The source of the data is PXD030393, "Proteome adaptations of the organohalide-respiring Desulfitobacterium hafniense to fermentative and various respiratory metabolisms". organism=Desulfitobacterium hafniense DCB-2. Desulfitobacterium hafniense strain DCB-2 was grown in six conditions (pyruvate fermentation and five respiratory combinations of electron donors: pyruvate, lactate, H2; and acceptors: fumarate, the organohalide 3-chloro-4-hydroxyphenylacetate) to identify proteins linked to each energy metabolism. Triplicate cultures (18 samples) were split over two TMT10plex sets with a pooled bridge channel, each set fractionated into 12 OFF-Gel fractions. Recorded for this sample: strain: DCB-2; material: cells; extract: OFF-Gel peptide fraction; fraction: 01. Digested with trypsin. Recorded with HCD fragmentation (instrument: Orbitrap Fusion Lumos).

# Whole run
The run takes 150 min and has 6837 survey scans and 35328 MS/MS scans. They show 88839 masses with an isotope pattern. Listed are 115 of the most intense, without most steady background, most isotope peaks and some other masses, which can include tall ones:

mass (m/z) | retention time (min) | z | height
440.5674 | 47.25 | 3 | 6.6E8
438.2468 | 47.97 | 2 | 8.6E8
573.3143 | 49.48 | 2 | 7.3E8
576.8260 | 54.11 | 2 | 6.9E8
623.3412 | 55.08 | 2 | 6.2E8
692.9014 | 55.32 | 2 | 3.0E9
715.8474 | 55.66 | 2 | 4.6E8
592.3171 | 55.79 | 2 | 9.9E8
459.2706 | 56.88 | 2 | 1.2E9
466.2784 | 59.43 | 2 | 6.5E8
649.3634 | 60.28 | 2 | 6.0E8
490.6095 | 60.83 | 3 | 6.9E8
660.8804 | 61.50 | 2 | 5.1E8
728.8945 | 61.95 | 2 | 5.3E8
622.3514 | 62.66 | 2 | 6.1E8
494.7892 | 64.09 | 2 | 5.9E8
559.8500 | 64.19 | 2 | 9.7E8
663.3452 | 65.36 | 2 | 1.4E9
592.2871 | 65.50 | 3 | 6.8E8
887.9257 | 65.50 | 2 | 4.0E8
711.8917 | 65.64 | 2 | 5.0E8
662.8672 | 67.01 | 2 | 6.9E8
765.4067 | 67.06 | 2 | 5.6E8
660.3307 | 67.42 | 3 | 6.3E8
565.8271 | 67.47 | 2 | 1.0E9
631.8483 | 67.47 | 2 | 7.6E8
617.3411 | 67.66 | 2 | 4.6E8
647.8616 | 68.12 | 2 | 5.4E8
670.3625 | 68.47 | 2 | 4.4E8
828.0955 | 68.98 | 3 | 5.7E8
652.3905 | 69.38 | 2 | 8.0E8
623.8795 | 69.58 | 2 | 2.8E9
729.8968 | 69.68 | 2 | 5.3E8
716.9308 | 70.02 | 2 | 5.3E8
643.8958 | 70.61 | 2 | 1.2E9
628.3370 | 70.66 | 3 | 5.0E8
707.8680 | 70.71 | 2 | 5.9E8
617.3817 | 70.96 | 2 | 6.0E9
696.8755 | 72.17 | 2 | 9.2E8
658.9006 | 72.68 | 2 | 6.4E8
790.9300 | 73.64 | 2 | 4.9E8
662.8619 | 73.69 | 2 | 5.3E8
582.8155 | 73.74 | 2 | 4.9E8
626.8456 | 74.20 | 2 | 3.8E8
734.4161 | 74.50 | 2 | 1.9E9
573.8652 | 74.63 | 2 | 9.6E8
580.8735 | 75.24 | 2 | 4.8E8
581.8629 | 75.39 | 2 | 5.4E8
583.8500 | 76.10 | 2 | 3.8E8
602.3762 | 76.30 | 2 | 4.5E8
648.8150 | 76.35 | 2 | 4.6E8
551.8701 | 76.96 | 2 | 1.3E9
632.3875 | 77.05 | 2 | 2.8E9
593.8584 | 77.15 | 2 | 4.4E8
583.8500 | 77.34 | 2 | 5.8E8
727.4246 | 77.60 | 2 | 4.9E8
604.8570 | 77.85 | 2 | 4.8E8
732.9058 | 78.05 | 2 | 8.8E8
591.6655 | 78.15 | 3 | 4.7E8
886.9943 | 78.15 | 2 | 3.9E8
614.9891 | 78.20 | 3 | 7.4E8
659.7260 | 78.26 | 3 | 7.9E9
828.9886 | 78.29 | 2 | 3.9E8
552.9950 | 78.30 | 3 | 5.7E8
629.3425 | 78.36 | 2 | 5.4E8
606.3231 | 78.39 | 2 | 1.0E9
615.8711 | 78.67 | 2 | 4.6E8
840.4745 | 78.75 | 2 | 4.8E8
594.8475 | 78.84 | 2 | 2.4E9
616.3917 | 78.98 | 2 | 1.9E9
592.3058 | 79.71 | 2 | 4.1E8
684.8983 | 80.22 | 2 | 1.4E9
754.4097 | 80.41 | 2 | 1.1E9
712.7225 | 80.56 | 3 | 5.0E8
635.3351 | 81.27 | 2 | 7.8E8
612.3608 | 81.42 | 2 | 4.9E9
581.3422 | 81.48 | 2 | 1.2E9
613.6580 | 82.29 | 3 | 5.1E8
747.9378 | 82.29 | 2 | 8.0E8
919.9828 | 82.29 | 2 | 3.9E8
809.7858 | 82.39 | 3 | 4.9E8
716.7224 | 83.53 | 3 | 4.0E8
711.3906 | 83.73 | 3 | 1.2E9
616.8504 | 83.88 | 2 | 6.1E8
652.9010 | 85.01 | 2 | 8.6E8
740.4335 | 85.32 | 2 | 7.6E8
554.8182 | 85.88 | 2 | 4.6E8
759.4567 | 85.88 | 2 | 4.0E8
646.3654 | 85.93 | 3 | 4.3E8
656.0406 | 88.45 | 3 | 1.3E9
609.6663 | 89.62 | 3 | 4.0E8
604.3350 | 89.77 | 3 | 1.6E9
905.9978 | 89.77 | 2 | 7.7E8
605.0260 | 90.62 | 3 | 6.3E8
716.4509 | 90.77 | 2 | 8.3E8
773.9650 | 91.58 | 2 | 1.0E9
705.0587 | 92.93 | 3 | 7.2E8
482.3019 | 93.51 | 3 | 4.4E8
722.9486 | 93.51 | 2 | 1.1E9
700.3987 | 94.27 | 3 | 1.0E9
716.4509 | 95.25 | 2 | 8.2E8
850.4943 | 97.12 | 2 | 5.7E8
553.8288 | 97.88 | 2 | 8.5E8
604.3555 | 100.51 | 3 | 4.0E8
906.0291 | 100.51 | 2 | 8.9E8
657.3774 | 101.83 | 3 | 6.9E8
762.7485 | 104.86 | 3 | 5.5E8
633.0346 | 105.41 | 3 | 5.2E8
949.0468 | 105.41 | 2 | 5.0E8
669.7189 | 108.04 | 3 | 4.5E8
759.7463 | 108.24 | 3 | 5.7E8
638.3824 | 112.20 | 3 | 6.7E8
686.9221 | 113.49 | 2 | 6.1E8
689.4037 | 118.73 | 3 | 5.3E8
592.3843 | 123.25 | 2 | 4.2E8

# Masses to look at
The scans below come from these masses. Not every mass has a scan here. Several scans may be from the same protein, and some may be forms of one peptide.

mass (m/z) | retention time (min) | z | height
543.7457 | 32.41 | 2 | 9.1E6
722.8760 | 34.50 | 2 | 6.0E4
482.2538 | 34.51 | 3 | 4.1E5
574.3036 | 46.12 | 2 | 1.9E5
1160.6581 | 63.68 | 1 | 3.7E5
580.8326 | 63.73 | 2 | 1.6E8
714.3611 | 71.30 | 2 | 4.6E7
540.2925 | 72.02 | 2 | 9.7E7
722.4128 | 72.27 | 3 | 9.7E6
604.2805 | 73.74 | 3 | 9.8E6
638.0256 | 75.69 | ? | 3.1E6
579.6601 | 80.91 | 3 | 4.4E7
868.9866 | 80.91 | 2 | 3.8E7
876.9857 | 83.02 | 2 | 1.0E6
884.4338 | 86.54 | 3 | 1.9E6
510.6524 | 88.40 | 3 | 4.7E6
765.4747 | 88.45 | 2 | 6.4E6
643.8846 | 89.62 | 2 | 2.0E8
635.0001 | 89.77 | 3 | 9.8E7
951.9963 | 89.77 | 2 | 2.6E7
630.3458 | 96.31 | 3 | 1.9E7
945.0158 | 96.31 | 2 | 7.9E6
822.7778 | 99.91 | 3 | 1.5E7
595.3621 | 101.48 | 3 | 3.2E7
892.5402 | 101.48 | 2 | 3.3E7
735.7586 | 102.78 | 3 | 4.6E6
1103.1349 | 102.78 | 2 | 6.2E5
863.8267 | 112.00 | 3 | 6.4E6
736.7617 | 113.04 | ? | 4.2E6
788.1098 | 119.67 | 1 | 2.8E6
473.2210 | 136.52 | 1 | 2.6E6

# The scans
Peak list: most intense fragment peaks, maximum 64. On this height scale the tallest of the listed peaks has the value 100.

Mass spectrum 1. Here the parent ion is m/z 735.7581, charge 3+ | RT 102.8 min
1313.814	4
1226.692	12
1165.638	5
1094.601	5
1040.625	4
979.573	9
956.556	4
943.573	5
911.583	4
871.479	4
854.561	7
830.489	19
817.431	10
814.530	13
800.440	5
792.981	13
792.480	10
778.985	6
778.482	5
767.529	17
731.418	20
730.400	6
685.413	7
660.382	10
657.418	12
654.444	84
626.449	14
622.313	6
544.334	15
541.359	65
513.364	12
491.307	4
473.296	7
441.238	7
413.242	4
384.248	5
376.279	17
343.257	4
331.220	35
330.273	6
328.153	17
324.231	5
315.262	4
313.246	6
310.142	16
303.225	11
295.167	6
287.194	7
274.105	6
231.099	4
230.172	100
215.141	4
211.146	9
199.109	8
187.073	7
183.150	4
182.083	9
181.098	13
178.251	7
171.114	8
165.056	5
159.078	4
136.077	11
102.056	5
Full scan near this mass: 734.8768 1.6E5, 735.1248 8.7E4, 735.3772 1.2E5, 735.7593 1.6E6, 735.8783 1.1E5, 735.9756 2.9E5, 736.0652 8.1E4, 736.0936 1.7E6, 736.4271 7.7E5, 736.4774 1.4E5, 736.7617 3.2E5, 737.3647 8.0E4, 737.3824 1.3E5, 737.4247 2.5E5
Fragment ions:
- 102.056: immonium E
- 136.077: immonium Y
- 159.078: int. GE-28
- 171.114: int. PT-28
- 181.098: int. PT-18
- 182.083: y1
- 183.150: int. PL-28
- 187.073: int. GE
- 199.109: int. PT
- 211.146: int. PL
- 230.172: tag ion
- 231.099: int. TE
- 274.105: int. SGE
- 295.167: y2
- 303.225: a1
- 310.142: int. PTE-18
- 324.231: int. PLI
- 328.153: int. PTE
- 331.220: b1
- 441.238: int. PTEL
- 473.296: int. DK[TMT6plex]
- 513.364: a3
- 541.359: b3
- 544.334: int. ADK[TMT6plex]
- 622.313: y5
- 626.449: a4
- 654.444: b4
- 685.413: int. K[TMT6plex]PTE
- 767.529: b5
- 792.480: b11^2
- 792.981: b11^2 iso1
- 854.561: b6
- 911.583: b7
- 979.573: y6
- 1040.625: b8
- 1094.601: y7
- 1165.638: y8
- 1226.692: b10
Shortlist: {"[TMT6plex]-TPLIISGEADK[TMT6plex]PTELY": 0.99}
From: Protein translocase subunit SecA (secA, Q24MT3)

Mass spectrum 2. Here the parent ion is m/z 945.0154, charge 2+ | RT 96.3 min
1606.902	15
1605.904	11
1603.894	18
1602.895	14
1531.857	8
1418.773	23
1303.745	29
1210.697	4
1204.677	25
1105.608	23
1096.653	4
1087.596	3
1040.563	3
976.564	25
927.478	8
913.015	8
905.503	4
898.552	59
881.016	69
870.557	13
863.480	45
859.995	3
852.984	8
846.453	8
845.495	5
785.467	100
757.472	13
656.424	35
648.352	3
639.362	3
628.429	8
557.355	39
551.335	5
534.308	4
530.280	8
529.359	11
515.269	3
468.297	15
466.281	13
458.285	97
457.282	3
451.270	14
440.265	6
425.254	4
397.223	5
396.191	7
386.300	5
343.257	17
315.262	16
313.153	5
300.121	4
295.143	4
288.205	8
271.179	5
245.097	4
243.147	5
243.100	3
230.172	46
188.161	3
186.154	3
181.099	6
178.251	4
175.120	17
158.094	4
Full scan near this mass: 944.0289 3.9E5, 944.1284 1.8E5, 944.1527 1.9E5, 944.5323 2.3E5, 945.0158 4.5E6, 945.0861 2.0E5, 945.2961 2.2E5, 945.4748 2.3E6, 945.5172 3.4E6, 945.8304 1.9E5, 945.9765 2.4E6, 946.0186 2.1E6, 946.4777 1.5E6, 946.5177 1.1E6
Fragment ions:
- 158.094: y1-17
- 175.120: y1
- 230.172: tag ion
- 245.097: int. M[Oxidation]P
- 271.179: y2-17
- 288.205: y2
- 295.143: int. PTN-18
- 313.153: int. PTN
- 315.262: a1
- 343.257: b1
- 458.285: b2
- 468.297: y4-64
- 515.269: y4-17
- 529.359: a3
- 557.355: b3
- 628.429: a4
- 656.424: b4
- 757.472: a5
- 785.467: b5
- 870.557: a6
- 898.552: b6
- 913.015: precursor-64^2
- 927.478: y8-64
- 1040.563: y9-64
- 1096.653: b8
- 1210.697: b9
Shortlist: {"[TMT6plex]-LDVVEIPTNM[Oxidation]PM[Oxidation]IR": 0.99}
From: Protein translocase subunit SecA (secA, Q24MT3)

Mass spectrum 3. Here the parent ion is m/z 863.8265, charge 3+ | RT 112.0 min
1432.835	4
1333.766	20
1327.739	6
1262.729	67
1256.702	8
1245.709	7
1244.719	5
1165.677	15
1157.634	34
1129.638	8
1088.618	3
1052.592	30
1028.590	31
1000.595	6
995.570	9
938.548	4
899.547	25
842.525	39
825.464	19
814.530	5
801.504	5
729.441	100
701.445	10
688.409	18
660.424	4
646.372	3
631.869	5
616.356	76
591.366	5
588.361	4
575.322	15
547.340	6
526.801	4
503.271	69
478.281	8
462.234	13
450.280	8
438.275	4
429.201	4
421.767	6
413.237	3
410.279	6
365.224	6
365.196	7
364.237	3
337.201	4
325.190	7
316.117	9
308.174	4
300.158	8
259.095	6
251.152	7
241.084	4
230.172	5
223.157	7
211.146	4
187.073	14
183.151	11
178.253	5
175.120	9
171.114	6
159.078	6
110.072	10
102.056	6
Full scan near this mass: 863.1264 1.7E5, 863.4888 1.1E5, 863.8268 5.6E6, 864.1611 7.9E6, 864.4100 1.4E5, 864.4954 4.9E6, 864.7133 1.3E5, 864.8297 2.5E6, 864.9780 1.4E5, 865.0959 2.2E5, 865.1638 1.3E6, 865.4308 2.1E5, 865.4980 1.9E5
Fragment ions:
- 102.056: immonium E
- 110.072: immonium H
- 159.078: int. GT
- 171.114: int. LG
- 175.120: y1
- 183.151: int. PL-28
- 187.073: int. GE
- 211.146: int. PL
- 223.157: int. LH-28
- 230.172: tag ion
- 241.084: int. EE-18
- 251.152: int. LH
- 259.095: int. EE
- 300.158: int. LGE
- 308.174: int. GLH
- 316.117: int. GEE
- 325.190: int. PLGG
- 364.237: int. LHI
- 365.196: int. GGLH
- 413.237: y7^2
- 429.201: int. LGEE
- 438.275: int. PLGGL
- 462.234: y4
- 503.271: b3
- 526.801: y10^2
- 575.322: y5
- 588.361: a4
- 616.356: b4
- 631.869: y12^2
- 688.409: y6
- 701.445: a5
- 729.441: b5
- 814.530: a6
- 825.464: y7
- 842.525: b6
- 899.547: b7
- 938.548: y8
- 995.570: y9
- 1000.595: a8
- 1028.590: b8
- 1052.592: y10
- 1129.638: a9
- 1157.634: b9
- 1165.677: y11
- 1244.719: y12-18
- 1245.709: y12-17
- 1256.702: b10
- 1262.729: y12
- 1327.739: b11
- 1333.766: y13
- 1432.835: y14
Shortlist: {"[TMT6plex]-GTDIILGEEVAPLGGLHIIGTER": 0.99}
From: Protein translocase subunit SecA (secA, Q24MT3)

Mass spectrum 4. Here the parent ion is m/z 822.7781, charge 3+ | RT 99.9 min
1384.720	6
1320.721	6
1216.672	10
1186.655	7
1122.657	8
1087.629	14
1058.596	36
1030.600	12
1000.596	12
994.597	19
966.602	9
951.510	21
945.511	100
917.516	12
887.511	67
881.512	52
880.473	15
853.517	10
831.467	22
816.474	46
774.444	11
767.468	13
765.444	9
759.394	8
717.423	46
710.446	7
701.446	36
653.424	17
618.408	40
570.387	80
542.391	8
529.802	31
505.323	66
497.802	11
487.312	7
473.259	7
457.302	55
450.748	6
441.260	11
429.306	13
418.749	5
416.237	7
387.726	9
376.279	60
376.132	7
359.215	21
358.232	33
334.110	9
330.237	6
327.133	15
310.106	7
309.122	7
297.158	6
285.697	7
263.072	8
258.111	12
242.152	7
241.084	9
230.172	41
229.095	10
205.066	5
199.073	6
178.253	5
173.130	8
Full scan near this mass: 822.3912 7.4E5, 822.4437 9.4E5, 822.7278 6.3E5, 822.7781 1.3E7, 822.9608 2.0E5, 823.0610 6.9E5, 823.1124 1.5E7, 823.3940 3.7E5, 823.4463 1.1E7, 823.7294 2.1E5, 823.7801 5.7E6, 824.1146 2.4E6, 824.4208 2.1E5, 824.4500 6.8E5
Fragment ions:
- 205.066: int. M[Oxidation]G
- 229.095: int. GGN
- 230.172: tag ion
- 242.152: int. IQ
- 258.111: int. QE
- 263.072: int. DM[Oxidation]
- 330.237: a1
- 334.110: int. ADM[Oxidation]
- 358.232: b1
- 376.132: int. M[Oxidation]GGN
- 376.279: y1
- 429.306: a2
- 457.302: b2
- 487.312: y2-18
- 505.323: y2
- 542.391: a3
- 570.387: b3
- 618.408: y3
- 653.424: b4-64
- 701.446: y4-64
- 710.446: b5-64
- 717.423: b4
- 765.444: y4
- 767.468: b6-64
- 774.444: b5
- 816.474: y5-64
- 831.467: b6
- 880.473: y5
- 881.512: b7-64
- 887.511: y6-64
- 917.516: a7
- 945.511: b7
- 951.510: y6
- 994.597: b8-64
- 1000.596: y7-64
- 1030.600: a8
- 1058.596: b8
- 1087.629: y8-64
- 1122.657: b9-64
- 1186.655: b9
- 1216.672: y9-64
- 1384.720: b11-18
Shortlist: {"[TMT6plex]-QVLM[Oxidation]GGNIQESIADM[Oxidation]LEK[TMT6plex]": 0.99}
From: Protein translocase subunit SecA (secA, Q24MT3)

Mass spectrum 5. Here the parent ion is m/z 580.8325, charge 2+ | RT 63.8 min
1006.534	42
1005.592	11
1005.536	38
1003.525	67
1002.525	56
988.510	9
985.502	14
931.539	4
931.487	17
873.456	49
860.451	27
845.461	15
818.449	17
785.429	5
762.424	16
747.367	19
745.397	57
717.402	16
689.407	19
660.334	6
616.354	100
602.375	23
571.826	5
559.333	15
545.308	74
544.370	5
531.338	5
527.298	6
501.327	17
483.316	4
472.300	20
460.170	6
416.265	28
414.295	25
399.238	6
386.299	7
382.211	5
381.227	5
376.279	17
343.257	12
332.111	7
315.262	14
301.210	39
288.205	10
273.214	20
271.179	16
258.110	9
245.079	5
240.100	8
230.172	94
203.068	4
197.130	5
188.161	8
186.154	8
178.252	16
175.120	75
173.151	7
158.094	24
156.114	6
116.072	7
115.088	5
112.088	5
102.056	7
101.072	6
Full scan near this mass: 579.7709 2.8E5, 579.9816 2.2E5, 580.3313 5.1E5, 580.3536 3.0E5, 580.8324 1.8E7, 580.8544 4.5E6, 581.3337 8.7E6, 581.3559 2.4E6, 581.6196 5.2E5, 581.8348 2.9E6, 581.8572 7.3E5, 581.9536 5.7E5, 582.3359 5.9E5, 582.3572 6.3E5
Fragment ions:
- 101.072: immonium Q
- 102.056: immonium E
- 112.088: immonium R-17
- 158.094: y1-17
- 175.120: y1
- 203.068: int. SD
- 230.172: tag ion
- 240.100: int. EQ-18
- 245.079: int. DE
- 258.110: int. EQ
- 271.179: y2-17
- 273.214: a1
- 288.205: y2
- 301.210: b1
- 332.111: int. SDE
- 386.299: a2
- 399.238: y3-17
- 414.295: b2
- 416.265: y3
- 460.170: int. SDEQ
- 483.316: b3-18
- 501.327: b3
- 527.298: y4-18
- 545.308: y4
- 571.826: precursor-18^2
- 616.354: b4
- 660.334: y5
- 717.402: a5
- 745.397: b5
- 747.367: y6
- 845.461: a6
- 860.451: y7
- 873.456: b6
Shortlist: {"[TMT6plex]-ALSDEQLR": 0.99}
From: Protein translocase subunit SecA (secA, Q24MT3)

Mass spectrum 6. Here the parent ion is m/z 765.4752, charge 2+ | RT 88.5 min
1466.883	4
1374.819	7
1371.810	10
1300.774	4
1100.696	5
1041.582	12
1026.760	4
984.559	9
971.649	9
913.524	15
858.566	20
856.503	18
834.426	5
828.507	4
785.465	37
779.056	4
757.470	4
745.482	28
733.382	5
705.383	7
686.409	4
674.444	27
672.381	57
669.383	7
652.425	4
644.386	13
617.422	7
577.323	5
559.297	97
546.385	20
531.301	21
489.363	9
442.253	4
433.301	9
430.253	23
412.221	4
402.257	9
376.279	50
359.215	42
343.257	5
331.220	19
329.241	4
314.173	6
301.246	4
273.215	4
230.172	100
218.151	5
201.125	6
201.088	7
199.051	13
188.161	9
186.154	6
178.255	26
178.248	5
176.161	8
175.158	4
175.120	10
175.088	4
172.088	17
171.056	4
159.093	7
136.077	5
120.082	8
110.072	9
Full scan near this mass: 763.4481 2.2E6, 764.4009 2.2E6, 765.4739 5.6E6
Fragment ions:
- 201.088: int. AE
- 230.172: tag ion
- 314.173: int. AEI
- 331.220: a1
- 359.215: b1
- 376.279: y1
- 402.257: a2
- 430.253: b2
- 489.363: y2
- 531.301: a3
- 546.385: y3
- 559.297: b3
- 617.422: y4
- 644.386: a4
- 672.381: b4
- 674.444: y5
- 745.482: y6
- 757.470: a5
- 785.465: b5
- 828.507: a6
- 856.503: b6
- 858.566: y7
- 913.524: b7
- 971.649: y8
- 984.559: b8
- 1041.582: b9
- 1100.696: y9
Shortlist: {"[TMT6plex]-EAEIIAGAGLK[TMT6plex]": 0.99}
From: Protein translocase subunit SecA (secA, Q24MT3)

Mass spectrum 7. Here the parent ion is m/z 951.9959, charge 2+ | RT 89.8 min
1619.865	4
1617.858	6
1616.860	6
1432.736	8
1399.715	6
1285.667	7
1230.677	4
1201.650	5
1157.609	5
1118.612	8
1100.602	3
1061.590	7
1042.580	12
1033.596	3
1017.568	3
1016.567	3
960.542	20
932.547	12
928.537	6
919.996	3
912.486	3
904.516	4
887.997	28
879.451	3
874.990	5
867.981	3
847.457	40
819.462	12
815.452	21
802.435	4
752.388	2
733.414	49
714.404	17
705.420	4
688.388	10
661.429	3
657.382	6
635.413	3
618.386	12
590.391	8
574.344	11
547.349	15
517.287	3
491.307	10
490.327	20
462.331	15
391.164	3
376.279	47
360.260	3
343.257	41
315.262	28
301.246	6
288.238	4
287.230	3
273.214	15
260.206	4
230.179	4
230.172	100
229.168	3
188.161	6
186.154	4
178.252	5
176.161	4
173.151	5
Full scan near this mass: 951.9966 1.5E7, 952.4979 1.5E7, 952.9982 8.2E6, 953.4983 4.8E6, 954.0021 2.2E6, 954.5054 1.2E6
Fragment ions:
- 230.172: tag ion
- 315.262: a1
- 343.257: b1
- 376.279: y1
- 391.164: int. FGAD
- 462.331: a2
- 490.327: b2
- 491.307: y2
- 547.349: b3
- 574.344: y3-64
- 590.391: a4
- 618.386: b4
- 705.420: a5
- 733.414: b5
- 819.462: a6
- 847.457: b6
- 879.451: y6-64
- 919.996: precursor-64^2
- 932.547: a7
- 960.542: b7
- 1033.596: a8
- 1061.590: b8
- 1100.602: b9-18
- 1118.612: b9
- 1201.650: b10-64
Shortlist: {"[TMT6plex]-LFGADNITGM[Oxidation]M[Oxidation]DK[TMT6plex]": 0.99}
From: Protein translocase subunit SecA (secA, Q24MT3)

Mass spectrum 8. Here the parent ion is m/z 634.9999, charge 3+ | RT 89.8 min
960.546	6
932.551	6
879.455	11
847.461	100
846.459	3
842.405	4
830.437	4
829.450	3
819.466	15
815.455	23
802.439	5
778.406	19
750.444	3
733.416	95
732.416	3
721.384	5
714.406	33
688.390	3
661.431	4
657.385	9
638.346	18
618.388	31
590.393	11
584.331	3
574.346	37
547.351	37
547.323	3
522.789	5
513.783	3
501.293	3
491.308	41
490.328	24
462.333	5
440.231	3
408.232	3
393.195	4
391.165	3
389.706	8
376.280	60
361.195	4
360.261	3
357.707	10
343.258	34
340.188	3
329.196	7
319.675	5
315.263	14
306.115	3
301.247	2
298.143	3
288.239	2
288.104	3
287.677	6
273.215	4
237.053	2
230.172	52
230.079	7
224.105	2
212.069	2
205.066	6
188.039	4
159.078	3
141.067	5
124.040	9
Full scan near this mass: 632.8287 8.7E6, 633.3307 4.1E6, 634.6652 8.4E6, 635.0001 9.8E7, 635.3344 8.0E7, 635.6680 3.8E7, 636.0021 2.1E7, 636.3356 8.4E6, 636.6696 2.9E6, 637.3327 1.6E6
The same neutral mass as scan 7, at another charge and at about the same time. The peaks in common include that scan's b2, b3, b4, b5, b6, b7, y1 and y2.
Fragment ions:
- 141.067: int. TG-18
- 159.078: int. TG
- 205.066: int. GM[Oxidation]
- 230.079: int. DN
- 230.172: tag ion
- 287.677: y3-64^2
- 288.104: int. TGM[Oxidation]-18
- 306.115: int. TGM[Oxidation]
- 315.263: a1
- 319.675: y3^2
- 343.258: b1
- 361.195: y4-64^2
- 376.280: y1
- 391.165: int. FGAD
- 393.195: y4^2
- 462.333: a2
- 490.328: b2
- 491.308: y2
- 547.351: b3
- 574.346: y3-64
- 590.393: a4
- 618.388: b4
- 638.346: y3
- 721.384: y4-64
- 733.416: b5
- 778.406: y5-64
- 819.466: a6
- 829.450: b6-18
- 830.437: b6-17
- 842.405: y5
- 847.461: b6
- 879.455: y6-64
- 932.551: a7
- 960.546: b7
Shortlist: {"[TMT6plex]-LFGADNITGM[Oxidation]M[Oxidation]DK[TMT6plex]": 0.99}
From: Protein translocase subunit SecA (secA, Q24MT3)

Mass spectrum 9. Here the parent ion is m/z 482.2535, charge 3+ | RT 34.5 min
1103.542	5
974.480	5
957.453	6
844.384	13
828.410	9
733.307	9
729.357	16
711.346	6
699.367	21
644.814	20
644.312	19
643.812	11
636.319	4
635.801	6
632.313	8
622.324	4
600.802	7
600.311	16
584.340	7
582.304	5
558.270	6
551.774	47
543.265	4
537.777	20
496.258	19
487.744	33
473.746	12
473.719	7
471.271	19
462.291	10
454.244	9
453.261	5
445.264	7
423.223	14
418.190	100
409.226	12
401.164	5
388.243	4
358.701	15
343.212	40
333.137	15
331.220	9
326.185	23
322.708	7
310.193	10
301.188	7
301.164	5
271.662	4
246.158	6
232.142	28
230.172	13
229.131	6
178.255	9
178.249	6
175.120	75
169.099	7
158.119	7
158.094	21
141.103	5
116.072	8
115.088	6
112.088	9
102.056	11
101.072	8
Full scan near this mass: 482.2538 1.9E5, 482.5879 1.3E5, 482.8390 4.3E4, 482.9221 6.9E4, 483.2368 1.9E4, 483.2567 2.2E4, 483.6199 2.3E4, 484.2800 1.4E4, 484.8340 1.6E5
Fragment ions:
- 101.072: immonium Q
- 102.056: immonium E
- 112.088: immonium R-17
- 141.103: int. PA-28
- 158.094: y1-17
- 169.099: int. PA
- 175.120: y1
- 229.131: y2-17
- 230.172: tag ion
- 246.158: y2
- 301.188: b3^2
- 326.185: y3-17
- 331.220: b1
- 343.212: y3
- 358.701: b4^2
- 423.223: b5^2
- 445.264: b2
- 453.261: y4-18
- 454.244: y4-17
- 471.271: y4
- 487.744: b6^2
- 543.265: b7-17^2
- 551.774: b7^2
- 582.304: y5-18
- 584.340: b3-17
- 600.311: y5
- 699.367: b4-17
- 711.346: y6-18
- 729.357: y6
- 828.410: b5-17
- 844.384: y7
- 957.453: b6-17
- 974.480: b6
Shortlist: {"[TMT6plex]-TNRDEEQPAR": 0.99}
From: Protein translocase subunit SecA (secA, Q24MT3)

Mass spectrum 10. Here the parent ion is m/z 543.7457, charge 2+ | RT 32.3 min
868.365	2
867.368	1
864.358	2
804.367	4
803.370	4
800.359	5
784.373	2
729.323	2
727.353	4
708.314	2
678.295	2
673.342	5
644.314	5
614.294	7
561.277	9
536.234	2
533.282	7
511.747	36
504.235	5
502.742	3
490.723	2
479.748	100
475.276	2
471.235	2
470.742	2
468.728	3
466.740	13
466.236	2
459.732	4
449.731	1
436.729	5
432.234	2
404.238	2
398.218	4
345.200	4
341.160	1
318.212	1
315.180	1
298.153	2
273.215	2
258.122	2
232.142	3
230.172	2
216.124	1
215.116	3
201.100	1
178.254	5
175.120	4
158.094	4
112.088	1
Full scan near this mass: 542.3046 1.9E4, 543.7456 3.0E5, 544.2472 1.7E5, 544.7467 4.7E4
Fragment ions:
- 112.088: immonium R-17
- 158.094: y1-17
- 175.120: y1
- 215.116: y2-17
- 230.172: tag ion
- 232.142: y2
- 315.180: y3-64
- 345.200: b1
- 404.238: a2
- 432.234: b2
- 511.747: precursor-64^2
- 533.282: a3
- 561.277: b3
- 644.314: b4-64
- 678.295: y6-64
- 708.314: b4
Shortlist: {"[TMT6plex]-DSEM[Oxidation]M[Oxidation]GR": 0.90}
From: Protein translocase subunit SecA (secA, Q24MT3)

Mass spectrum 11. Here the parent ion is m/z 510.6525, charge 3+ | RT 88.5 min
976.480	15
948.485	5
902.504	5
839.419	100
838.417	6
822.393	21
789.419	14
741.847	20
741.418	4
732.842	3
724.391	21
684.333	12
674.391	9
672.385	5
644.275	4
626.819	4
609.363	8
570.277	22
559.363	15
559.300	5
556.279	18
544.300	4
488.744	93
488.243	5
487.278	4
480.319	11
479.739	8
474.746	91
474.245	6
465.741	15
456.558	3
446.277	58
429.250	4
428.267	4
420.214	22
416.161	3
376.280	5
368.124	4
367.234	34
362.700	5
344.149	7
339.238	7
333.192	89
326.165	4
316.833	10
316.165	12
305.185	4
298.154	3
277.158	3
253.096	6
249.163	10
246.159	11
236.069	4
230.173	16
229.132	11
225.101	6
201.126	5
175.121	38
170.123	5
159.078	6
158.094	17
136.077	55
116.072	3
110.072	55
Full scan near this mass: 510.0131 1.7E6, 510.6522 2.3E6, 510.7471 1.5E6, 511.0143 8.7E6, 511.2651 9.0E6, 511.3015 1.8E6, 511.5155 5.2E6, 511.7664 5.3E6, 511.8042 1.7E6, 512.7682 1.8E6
Fragment ions:
- 158.094: y1-17
- 175.121: y1
- 229.132: y2-17
- 230.173: tag ion
- 246.159: y2
- 316.165: y3-17
- 333.192: y3
- 428.267: y4-18
- 429.250: y4-17
- 446.277: y4
- 559.363: y5
Shortlist: {"[TMT6plex]-PSEK[TMT6plex]AILSAR": 0.75, "none of these": 0.25}

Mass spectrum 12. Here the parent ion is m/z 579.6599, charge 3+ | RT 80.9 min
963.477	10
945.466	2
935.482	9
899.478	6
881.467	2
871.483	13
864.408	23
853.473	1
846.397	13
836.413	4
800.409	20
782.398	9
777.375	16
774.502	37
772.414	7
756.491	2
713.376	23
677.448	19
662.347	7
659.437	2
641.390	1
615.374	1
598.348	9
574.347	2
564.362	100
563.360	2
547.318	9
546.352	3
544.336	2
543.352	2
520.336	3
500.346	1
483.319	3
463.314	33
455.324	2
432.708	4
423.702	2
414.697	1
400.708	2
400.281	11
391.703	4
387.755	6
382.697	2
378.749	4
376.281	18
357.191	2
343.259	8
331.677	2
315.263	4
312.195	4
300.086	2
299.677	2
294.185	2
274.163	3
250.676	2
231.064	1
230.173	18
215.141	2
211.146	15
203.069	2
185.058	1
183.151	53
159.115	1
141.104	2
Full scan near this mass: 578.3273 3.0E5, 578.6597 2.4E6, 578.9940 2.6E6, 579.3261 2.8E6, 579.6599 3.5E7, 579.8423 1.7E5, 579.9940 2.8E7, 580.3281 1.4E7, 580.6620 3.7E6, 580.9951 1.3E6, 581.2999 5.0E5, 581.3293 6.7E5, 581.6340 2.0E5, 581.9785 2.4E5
Fragment ions:
- 183.151: int. PI-28
- 185.058: int. DS-18
- 203.069: int. DS
- 211.146: int. PI
- 215.141: int. IT
- 230.173: tag ion
- 231.064: int. DD
- 294.185: int. PIT-18
- 312.195: int. PIT
- 315.263: a1
- 343.259: b1
- 376.281: y1
- 378.749: y5-18^2
- 387.755: y5^2
- 400.281: b2
- 463.314: y2
- 483.319: b3-64
- 546.352: y3-18
- 547.318: b3
- 564.362: y3
- 598.348: b4-64
- 659.437: y4-18
- 662.347: b4
- 677.448: y4
- 713.376: b5-64
- 756.491: y5-18
- 774.502: y5
- 777.375: b5
- 800.409: b6-64
- 836.413: a6
- 846.397: b6-18
- 864.408: b6
- 899.478: b7-64
- 935.482: a7
- 945.466: b7-18
- 963.477: b7
Shortlist: {"[TMT6plex]-LGM[Oxidation]DDSVPITSK[TMT6plex]": 0.99}
From: Protein translocase subunit SecA (secA, Q24MT3)

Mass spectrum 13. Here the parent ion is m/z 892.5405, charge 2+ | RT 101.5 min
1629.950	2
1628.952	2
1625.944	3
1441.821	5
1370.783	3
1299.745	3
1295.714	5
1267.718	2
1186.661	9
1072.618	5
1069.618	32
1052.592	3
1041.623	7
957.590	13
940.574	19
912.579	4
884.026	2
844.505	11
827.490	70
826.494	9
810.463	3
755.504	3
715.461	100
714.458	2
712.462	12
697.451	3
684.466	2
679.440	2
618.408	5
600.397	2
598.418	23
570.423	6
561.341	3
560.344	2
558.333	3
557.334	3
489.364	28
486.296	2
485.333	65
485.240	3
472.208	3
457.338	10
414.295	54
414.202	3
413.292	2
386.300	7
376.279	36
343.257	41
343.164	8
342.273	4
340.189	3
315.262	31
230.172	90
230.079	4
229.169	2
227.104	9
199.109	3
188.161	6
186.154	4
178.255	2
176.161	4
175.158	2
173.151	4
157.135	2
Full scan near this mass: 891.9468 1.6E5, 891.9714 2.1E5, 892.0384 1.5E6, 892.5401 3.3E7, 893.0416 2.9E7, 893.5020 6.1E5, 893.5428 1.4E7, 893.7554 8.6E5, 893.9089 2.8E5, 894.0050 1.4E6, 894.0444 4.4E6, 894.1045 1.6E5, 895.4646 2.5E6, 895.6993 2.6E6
Fragment ions:
- 199.109: int. EP-28
- 227.104: int. EP
- 230.079: int. ND
- 230.172: tag ion
- 315.262: a1
- 340.189: int. LEP
- 343.164: int. IND
- 343.257: b1
- 376.279: y1
- 386.300: a2
- 414.202: int. AIND
- 414.295: b2
- 457.338: a3
- 472.208: int. NDLE
- 485.333: b3
- 489.364: y2
- 570.423: a4
- 598.418: b4
- 600.397: y3-18
- 618.408: y3
- 684.466: a5
- 697.451: y4-18
- 712.462: b5
- 715.461: y4
- 810.463: b6-17
- 826.494: y5-18
- 827.490: b6
- 844.505: y5
- 884.026: precursor-17^2
- 912.579: a7
- 940.574: b7
- 957.590: y6
- 1041.623: a8
- 1052.592: b8-17
- 1069.618: b8
- 1072.618: y7
- 1186.661: y8
- 1267.718: a10
- 1295.714: b10
- 1299.745: y9
- 1370.783: y10
- 1441.821: y11
Shortlist: {"[TMT6plex]-IAAINDLEPEIK[TMT6plex]": 0.99}
From: Protein translocase subunit SecA (secA, Q24MT3)

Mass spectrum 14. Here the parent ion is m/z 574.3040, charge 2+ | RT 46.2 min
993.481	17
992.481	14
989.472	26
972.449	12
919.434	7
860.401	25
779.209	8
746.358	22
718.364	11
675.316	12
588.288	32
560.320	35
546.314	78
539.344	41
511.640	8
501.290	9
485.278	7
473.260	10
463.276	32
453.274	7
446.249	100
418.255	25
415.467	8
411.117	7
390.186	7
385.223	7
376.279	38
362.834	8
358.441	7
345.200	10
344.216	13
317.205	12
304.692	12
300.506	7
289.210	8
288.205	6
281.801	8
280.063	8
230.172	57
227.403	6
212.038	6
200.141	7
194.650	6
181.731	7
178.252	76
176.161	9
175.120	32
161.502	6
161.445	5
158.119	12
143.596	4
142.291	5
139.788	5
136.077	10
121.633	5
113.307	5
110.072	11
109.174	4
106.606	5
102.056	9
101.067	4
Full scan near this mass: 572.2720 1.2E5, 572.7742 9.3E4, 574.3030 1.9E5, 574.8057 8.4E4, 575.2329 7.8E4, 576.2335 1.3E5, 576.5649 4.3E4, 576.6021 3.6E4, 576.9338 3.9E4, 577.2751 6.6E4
Fragment ions:
- 102.056: immonium E
- 175.120: y1
- 230.172: tag ion
- 288.205: y2
- 344.216: b1
- 385.223: y3-17
- 473.260: b2
- 560.320: y5
- 588.288: b3
- 675.316: b4
- 718.364: a5
- 746.358: b5
- 860.401: b6
Shortlist: {"[TMT6plex]-NEDSANLR": 0.99}
From: ABC3 transporter permease C-terminal domain-containing protein (Dhaf_0524, B8FUU5)

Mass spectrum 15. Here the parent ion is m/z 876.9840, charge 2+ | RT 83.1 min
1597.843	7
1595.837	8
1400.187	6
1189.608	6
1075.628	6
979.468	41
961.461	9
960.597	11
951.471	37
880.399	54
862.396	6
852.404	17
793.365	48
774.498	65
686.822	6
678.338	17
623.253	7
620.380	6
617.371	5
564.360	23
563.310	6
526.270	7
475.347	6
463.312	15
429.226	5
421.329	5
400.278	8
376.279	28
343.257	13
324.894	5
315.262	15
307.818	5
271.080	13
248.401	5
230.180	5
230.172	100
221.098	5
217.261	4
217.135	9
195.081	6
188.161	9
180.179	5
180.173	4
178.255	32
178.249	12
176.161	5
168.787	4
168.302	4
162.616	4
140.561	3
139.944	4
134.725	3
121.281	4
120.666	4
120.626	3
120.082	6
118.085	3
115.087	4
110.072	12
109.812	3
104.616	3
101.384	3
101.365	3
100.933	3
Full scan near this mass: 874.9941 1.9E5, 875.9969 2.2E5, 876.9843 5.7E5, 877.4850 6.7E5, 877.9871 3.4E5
Relative to scan 12, the neutral mass is about 16.00 Da heavier. The peaks in common include that scan's b1, b2, y1, y2, y3 and y5. Moved by the same mass: that scan's b3 to 563.310, b4 to 678.338, b5 to 793.365, b6 to 880.399, b7 to 979.468.
Fragment ions:
- 230.172: tag ion
- 315.262: a1
- 343.257: b1
- 376.279: y1
- 400.278: b2
- 463.312: y2
- 563.310: b3
- 564.360: y3
- 678.338: b4
- 774.498: y5
- 793.365: b5
- 852.404: a6
- 862.396: b6-18
- 880.399: b6
- 951.471: a7
- 960.597: y7
- 961.461: b7-18
- 979.468: b7
- 1075.628: y8
- 1189.608: b9
Shortlist: {"[TMT6plex]-LGM[Dioxidation]DDSVPITSK[TMT6plex]": 0.90}
From: Protein translocase subunit SecA (secA, Q24MT3)

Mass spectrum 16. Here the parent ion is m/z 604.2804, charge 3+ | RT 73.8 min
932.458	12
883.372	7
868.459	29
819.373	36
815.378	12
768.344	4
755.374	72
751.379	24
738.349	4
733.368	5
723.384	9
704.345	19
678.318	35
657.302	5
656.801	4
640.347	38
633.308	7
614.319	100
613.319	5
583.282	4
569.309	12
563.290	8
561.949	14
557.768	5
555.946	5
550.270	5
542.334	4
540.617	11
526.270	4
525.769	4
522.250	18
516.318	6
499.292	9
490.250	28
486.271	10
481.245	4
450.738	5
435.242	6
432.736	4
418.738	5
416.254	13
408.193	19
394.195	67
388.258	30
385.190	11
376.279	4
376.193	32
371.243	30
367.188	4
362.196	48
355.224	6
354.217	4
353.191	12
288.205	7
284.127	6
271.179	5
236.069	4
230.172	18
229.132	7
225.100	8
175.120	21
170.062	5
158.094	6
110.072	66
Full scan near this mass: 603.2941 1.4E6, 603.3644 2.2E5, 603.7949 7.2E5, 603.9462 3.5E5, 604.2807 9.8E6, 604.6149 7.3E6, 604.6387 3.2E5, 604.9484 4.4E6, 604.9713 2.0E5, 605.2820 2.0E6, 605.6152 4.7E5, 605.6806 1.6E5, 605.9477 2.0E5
Fragment ions:
- 110.072: immonium H
- 158.094: y1-17
- 175.120: y1
- 230.172: tag ion
- 271.179: y2-17
- 288.205: y2
- 388.258: a1
- 408.193: b4^2
- 416.254: b1
- 499.292: b2-64
- 522.250: b6^2
- 557.768: b7^2
- 563.290: b2
- 614.319: b3-64
- 678.318: b3
- 751.379: b4-64
- 768.344: y6
- 815.378: b4
- 883.372: y7
Shortlist: {"[TMT6plex]-WM[Oxidation]DHLDAM[Dioxidation]DMLR": 0.65, "[TMT6plex]-WM[Oxidation]DHLDAMDM[Dioxidation]LR": 0.20}
The fragments leave the site open.
From: Protein translocase subunit SecA (secA, Q24MT3)

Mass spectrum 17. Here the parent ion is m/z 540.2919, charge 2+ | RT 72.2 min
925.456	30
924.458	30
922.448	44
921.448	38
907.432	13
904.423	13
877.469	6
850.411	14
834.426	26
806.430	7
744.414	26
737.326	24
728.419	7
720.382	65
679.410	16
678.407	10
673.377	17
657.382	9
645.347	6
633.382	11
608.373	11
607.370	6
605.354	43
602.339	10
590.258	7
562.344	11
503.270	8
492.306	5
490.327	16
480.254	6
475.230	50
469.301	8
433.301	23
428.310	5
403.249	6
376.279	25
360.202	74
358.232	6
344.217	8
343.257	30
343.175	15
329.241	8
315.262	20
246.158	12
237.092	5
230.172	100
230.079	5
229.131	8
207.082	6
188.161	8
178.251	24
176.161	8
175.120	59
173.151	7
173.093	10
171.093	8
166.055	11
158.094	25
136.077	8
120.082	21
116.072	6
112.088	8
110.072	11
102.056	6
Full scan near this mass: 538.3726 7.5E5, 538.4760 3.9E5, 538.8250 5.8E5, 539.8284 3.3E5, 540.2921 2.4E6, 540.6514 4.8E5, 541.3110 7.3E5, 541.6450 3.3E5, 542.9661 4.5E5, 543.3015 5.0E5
Fragment ions:
- 112.088: immonium R-17
- 120.082: immonium F
- 158.094: y1-17
- 175.120: y1
- 229.131: y2-17
- 230.079: int. DN
- 230.172: tag ion
- 246.158: y2
- 315.262: a1
- 343.175: y3-17
- 343.257: b1
- 360.202: y3
- 475.230: y4
- 490.327: b2
- 590.258: y5
- 605.354: b3
- 720.382: b4
- 737.326: y6
- 806.430: a5
- 834.426: b5
Shortlist: {"[TMT6plex]-LFDDNAR": 0.99}
From: Protein translocase subunit SecA (secA, Q24MT3)

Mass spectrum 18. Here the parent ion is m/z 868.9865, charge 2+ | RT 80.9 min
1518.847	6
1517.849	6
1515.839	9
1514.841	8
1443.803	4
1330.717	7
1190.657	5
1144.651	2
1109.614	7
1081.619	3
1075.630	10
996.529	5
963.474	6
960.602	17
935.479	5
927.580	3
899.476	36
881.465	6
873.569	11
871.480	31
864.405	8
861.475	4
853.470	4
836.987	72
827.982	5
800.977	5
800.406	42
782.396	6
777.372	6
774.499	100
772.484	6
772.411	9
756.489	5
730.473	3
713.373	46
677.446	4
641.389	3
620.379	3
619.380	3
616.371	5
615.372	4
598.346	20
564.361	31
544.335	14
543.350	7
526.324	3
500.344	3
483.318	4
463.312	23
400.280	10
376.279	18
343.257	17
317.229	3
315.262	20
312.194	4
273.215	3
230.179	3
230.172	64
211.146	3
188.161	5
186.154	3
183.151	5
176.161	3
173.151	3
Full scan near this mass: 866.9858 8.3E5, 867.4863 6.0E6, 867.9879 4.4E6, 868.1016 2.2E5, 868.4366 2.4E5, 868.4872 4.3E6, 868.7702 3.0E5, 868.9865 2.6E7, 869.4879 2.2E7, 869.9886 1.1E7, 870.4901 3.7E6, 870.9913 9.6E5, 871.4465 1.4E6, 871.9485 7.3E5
Same neutral mass as scan 12, in a different charge state and at about the same time. Shared peaks include that scan's b5, b6, b7, y1, y2, y3, y4 and y5.
Fragment ions:
- 230.172: tag ion
- 312.194: int. PIT
- 315.262: a1
- 343.257: b1
- 376.279: y1
- 400.280: b2
- 463.312: y2
- 483.318: b3-64
- 564.361: y3
- 598.346: b4-64
- 677.446: y4
- 713.373: b5-64
- 756.489: y5-18
- 774.499: y5
- 777.372: b5
- 800.406: b6-64
- 836.987: precursor-64^2
- 864.405: b6
- 873.569: y6
- 899.476: b7-64
- 935.479: a7
- 960.602: y7
- 963.474: b7
- 996.529: b8-64
- 1075.630: y8
- 1109.614: b9-64
- 1190.657: y9
- 1330.717: y11-64
Shortlist: {"[TMT6plex]-LGM[Oxidation]DDSVPITSK[TMT6plex]": 0.99}
From: Protein translocase subunit SecA (secA, Q24MT3)

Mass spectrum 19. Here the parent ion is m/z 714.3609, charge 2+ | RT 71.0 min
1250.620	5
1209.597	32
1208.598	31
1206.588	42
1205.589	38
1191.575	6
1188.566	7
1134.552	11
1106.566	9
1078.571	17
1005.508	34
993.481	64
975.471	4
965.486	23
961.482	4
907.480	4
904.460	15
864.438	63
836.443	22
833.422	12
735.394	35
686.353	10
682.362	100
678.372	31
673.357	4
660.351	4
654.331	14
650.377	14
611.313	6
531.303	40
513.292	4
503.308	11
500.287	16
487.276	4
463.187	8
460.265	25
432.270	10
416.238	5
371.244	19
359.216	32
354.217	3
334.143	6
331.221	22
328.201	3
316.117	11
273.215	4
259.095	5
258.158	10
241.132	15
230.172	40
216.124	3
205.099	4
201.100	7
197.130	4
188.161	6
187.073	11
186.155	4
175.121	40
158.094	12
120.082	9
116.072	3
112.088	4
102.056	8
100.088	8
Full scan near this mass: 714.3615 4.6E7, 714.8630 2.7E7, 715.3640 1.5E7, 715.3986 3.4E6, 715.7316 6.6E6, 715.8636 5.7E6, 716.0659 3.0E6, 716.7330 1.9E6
Fragment ions:
- 102.056: immonium E
- 112.088: immonium R-17
- 120.082: immonium F
- 158.094: y1-17
- 175.121: y1
- 230.172: tag ion
- 258.158: y2-64
- 316.117: int. GEE
- 331.221: a1
- 334.143: int. FGE
- 359.216: b1
- 371.244: y3-64
- 432.270: a2
- 460.265: b2
- 463.187: int. FGEE
- 500.287: y4-64
- 503.308: a3
- 513.292: b3-18
- 531.303: b3
- 650.377: a4
- 678.372: b4
- 682.362: precursor-64^2
- 686.353: y6-64
- 735.394: b5
- 833.422: y7-64
- 836.443: a6
- 864.438: b6
- 904.460: y8-64
- 965.486: a7
- 975.471: b7-18
- 993.481: b7
- 1005.508: y9-64
- 1078.571: a8
- 1106.566: b8
Shortlist: {"[TMT6plex]-ETAFGEEIM[Oxidation]R": 0.99}
From: Protein translocase subunit SecA (secA, Q24MT3)

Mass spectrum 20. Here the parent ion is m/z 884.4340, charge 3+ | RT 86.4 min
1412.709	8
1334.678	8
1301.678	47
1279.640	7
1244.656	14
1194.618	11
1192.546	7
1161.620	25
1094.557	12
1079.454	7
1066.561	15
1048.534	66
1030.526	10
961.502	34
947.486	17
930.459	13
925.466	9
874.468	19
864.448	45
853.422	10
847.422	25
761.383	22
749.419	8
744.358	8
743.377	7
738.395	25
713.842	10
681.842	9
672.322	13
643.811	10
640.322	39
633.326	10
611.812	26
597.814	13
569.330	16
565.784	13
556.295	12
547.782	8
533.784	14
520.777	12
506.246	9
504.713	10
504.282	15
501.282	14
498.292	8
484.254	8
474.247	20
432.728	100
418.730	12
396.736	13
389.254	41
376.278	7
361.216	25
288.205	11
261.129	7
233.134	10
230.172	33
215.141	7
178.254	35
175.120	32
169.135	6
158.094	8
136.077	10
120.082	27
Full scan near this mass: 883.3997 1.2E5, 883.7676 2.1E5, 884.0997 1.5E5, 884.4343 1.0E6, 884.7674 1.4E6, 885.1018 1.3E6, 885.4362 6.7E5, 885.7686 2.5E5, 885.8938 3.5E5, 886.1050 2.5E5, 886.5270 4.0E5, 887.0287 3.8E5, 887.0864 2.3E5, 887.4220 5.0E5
Fragment ions:
- 120.082: immonium F
- 136.077: immonium Y
- 158.094: y1-17
- 175.120: y1
- 215.141: int. TI
- 230.172: tag ion
- 233.134: int. M[Oxidation]I-28
- 261.129: int. M[Oxidation]I
- 288.205: y2
- 389.254: y3
- 432.728: b5^2
- 498.292: b2-17
- 504.282: y4
- 506.246: b6^2
- 569.330: b3-17
- 633.326: y5
- 643.811: b8^2
- 672.322: b9^2
- 743.377: y6-18
- 744.358: y6-17
- 749.419: b4
- 761.383: y6
- 847.422: b5-17
- 864.448: b5
- 874.468: y7
- 947.486: b6-64
- 961.502: y8
- 1030.526: y9-18
- 1048.534: y9
- 1094.557: b7-64
- 1161.620: y10
- 1244.656: y11-64
- 1279.640: b9-64
- 1301.678: y12-64
Shortlist: {"[TMT6plex]-REAYDM[Oxidation]FQGM[Oxidation]ISSIQEDTIR": 0.99}
From: Protein translocase subunit SecA (secA, Q24MT3)

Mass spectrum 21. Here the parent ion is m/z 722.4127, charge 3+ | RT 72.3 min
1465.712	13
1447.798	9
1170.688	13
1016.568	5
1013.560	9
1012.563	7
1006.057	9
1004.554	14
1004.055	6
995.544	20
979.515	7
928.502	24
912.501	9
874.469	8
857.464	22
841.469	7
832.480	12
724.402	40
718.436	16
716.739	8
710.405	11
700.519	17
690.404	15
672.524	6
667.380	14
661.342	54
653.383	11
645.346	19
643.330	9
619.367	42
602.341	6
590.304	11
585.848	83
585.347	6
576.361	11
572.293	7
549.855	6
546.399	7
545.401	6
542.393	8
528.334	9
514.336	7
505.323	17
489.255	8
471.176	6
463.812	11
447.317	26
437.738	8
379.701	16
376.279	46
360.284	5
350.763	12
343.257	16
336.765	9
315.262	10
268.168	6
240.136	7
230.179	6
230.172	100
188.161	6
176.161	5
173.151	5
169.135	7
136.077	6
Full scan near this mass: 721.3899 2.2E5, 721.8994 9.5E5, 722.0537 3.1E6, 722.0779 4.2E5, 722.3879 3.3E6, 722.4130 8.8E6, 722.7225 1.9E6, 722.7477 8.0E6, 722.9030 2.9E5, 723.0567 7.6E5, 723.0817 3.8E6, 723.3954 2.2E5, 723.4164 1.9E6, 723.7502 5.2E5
Fragment ions:
- 136.077: immonium Y
- 230.172: tag ion
- 315.262: a1
- 343.257: b1
- 350.763: b2^2
- 376.279: y1
- 463.812: b4^2
- 471.176: int. PEED
- 505.323: y2
- 528.334: b5^2
- 585.848: b6^2
- 602.341: y3-17
- 619.367: y3
- 667.380: b7^2
- 672.524: a2
- 700.519: b2
- 716.739: precursor-17^3
- 718.436: y4
- 724.402: b8^2
- 832.480: y5
- 995.544: y6
- 1170.688: b6
- 1447.798: b8
- 1465.712: y10
Shortlist: {"[TMT6plex]-LK[TMT6plex]PEEDYNVNEK[TMT6plex]": 0.99}
From: Protein translocase subunit SecA (secA, Q24MT3)

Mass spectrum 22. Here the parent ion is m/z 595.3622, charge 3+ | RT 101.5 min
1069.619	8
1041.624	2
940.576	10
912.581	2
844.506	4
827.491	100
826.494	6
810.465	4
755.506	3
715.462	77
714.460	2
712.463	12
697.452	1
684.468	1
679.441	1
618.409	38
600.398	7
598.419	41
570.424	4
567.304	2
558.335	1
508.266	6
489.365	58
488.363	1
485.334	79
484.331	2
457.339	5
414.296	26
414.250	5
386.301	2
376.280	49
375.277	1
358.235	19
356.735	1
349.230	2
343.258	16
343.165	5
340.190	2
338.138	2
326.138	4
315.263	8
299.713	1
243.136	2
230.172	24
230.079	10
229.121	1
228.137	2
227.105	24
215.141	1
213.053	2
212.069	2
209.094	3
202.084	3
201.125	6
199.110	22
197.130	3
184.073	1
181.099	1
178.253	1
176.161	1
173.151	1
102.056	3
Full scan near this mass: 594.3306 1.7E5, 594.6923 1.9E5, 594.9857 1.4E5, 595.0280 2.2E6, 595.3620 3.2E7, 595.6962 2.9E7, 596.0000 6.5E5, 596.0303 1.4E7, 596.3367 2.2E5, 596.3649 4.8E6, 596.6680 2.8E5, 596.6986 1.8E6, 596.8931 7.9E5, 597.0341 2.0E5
Same neutral mass as scan 13, at another charge and at about the same time. The peaks in common include that scan's b6, b7, b8, y1, y2, y3, y4 and y5.
Fragment ions:
- 102.056: immonium E
- 199.110: int. EP-28
- 201.125: int. DL-28
- 202.084: int. ND-28
- 209.094: int. EP-18
- 215.141: int. LE-28
- 227.105: int. EP
- 228.137: int. IN
- 229.121: int. DL
- 230.079: int. ND
- 230.172: tag ion
- 243.136: int. LE
- 315.263: a1
- 340.190: int. LEP
- 343.165: int. IND
- 343.258: b1
- 349.230: y4-18^2
- 358.235: y4^2
- 376.280: y1
- 386.301: a2
- 414.296: b2
- 457.339: a3
- 485.334: b3
- 489.365: y2
- 570.424: a4
- 598.419: b4
- 600.398: y3-18
- 618.409: y3
- 684.468: a5
- 697.452: y4-18
- 712.463: b5
- 715.462: y4
- 810.465: b6-17
- 826.494: y5-18
- 827.491: b6
- 844.506: y5
- 912.581: a7
- 940.576: b7
- 1041.624: a8
- 1069.619: b8
Shortlist: {"[TMT6plex]-IAAINDLEPEIK[TMT6plex]": 0.99}
From: Protein translocase subunit SecA (secA, Q24MT3)

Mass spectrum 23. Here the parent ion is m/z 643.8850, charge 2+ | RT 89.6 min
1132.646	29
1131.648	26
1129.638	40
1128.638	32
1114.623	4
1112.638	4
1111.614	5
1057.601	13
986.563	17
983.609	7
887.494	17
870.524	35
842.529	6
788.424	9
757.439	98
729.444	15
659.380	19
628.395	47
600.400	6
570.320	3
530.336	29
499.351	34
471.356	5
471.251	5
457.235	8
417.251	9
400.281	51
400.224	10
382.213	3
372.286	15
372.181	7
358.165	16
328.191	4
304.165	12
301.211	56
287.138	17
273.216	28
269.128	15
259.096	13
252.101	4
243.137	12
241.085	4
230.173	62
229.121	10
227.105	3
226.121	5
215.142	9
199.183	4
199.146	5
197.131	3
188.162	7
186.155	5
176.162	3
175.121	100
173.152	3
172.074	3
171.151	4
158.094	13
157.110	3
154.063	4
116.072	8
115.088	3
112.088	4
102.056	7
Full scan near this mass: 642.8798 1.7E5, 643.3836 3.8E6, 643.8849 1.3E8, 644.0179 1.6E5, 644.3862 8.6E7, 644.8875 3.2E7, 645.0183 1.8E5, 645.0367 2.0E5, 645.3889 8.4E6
Fragment ions:
- 102.056: immonium E
- 112.088: immonium R-17
- 157.110: y1-18
- 158.094: y1-17
- 171.151: int. VV-28
- 175.121: y1
- 199.146: int. VV
- 215.142: int. EI-28
- 229.121: int. VE
- 230.173: tag ion
- 241.085: int. EE-18
- 243.137: int. EI
- 259.096: int. EE
- 273.216: a1
- 287.138: y2-17
- 301.211: b1
- 304.165: y2
- 328.191: int. VVE
- 358.165: int. VEE
- 372.181: int. EEI
- 372.286: a2
- 400.224: y3-17
- 400.281: b2
- 417.251: y3
- 457.235: int. VVEE
- 471.251: int. VEEI
- 471.356: a3
- 499.351: b3
- 530.336: y4
- 600.400: a4
- 628.395: b4
- 659.380: y5
- 729.444: a5
- 757.439: b5
- 788.424: y6
- 842.529: a6
- 870.524: b6
- 887.494: y7
- 983.609: b7
- 986.563: y8
Shortlist: {"[TMT6plex]-AVVEEIIER": 0.99}
From: Protein translocase subunit SecA (secA, Q24MT3)

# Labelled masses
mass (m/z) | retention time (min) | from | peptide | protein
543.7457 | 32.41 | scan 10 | [TMT6plex]-DSEM[Oxidation]M[Oxidation]GR | secA
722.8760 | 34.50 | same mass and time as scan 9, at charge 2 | [TMT6plex]-TNRDEEQPAR | secA
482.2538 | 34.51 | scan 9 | [TMT6plex]-TNRDEEQPAR | secA
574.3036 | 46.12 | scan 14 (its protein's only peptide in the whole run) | [TMT6plex]-NEDSANLR | ABC3 transporter permease C-terminal domain-containing protein (B8FUU5) (rests on one peptide)
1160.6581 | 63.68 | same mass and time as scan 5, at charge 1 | [TMT6plex]-ALSDEQLR | secA
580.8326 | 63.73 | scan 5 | [TMT6plex]-ALSDEQLR | secA
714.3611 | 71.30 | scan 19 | [TMT6plex]-ETAFGEEIM[Oxidation]R | secA
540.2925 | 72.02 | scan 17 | [TMT6plex]-LFDDNAR | secA
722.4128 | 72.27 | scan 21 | [TMT6plex]-LK[TMT6plex]PEEDYNVNEK[TMT6plex] | secA
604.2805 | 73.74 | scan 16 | [TMT6plex]-WM[Oxidation]DHLDAM[Dioxidation]DMLR (site uncertain) | secA
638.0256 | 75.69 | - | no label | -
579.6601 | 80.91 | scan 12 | [TMT6plex]-LGM[Oxidation]DDSVPITSK[TMT6plex] | secA
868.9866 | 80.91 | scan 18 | [TMT6plex]-LGM[Oxidation]DDSVPITSK[TMT6plex] | secA
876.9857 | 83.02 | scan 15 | [TMT6plex]-LGM[Dioxidation]DDSVPITSK[TMT6plex] | secA
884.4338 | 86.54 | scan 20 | [TMT6plex]-REAYDM[Oxidation]FQGM[Oxidation]ISSIQEDTIR | secA
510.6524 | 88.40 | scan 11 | [TMT6plex]-PSEK[TMT6plex]AILSAR (uncertain) | -
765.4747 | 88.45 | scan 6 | [TMT6plex]-EAEIIAGAGLK[TMT6plex] | secA
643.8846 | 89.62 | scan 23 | [TMT6plex]-AVVEEIIER | secA
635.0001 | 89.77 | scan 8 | [TMT6plex]-LFGADNITGM[Oxidation]M[Oxidation]DK[TMT6plex] | secA
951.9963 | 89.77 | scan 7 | [TMT6plex]-LFGADNITGM[Oxidation]M[Oxidation]DK[TMT6plex] | secA
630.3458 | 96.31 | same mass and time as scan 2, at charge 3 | [TMT6plex]-LDVVEIPTNM[Oxidation]PM[Oxidation]IR | secA
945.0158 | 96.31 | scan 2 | [TMT6plex]-LDVVEIPTNM[Oxidation]PM[Oxidation]IR | secA
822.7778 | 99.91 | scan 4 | [TMT6plex]-QVLM[Oxidation]GGNIQESIADM[Oxidation]LEK[TMT6plex] | secA
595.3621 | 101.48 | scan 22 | [TMT6plex]-IAAINDLEPEIK[TMT6plex] | secA
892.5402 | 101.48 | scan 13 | [TMT6plex]-IAAINDLEPEIK[TMT6plex] | secA
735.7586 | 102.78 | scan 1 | [TMT6plex]-TPLIISGEADK[TMT6plex]PTELY | secA
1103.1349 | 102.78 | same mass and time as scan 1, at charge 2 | [TMT6plex]-TPLIISGEADK[TMT6plex]PTELY | secA
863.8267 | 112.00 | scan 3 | [TMT6plex]-GTDIILGEEVAPLGGLHIIGTER | secA
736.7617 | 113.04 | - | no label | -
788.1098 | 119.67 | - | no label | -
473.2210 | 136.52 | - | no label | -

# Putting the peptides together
- Scans 1, 2, 3, 4, 5, 6, 7, 8, 9, 10, 12, 13, 15, 16, 17, 18, 19, 20, 21, 22 and 23: 17 peptides of Protein translocase subunit SecA (secA, Q24MT3). These scans cover residues 7-13, 22-41, 136-142, 218-233, 243-254, 386-399, 416-424, 466-476, 489-511, 547-571, 615-632, 699-708, 723-734, 753-772 and 794-803 of its 834 residues.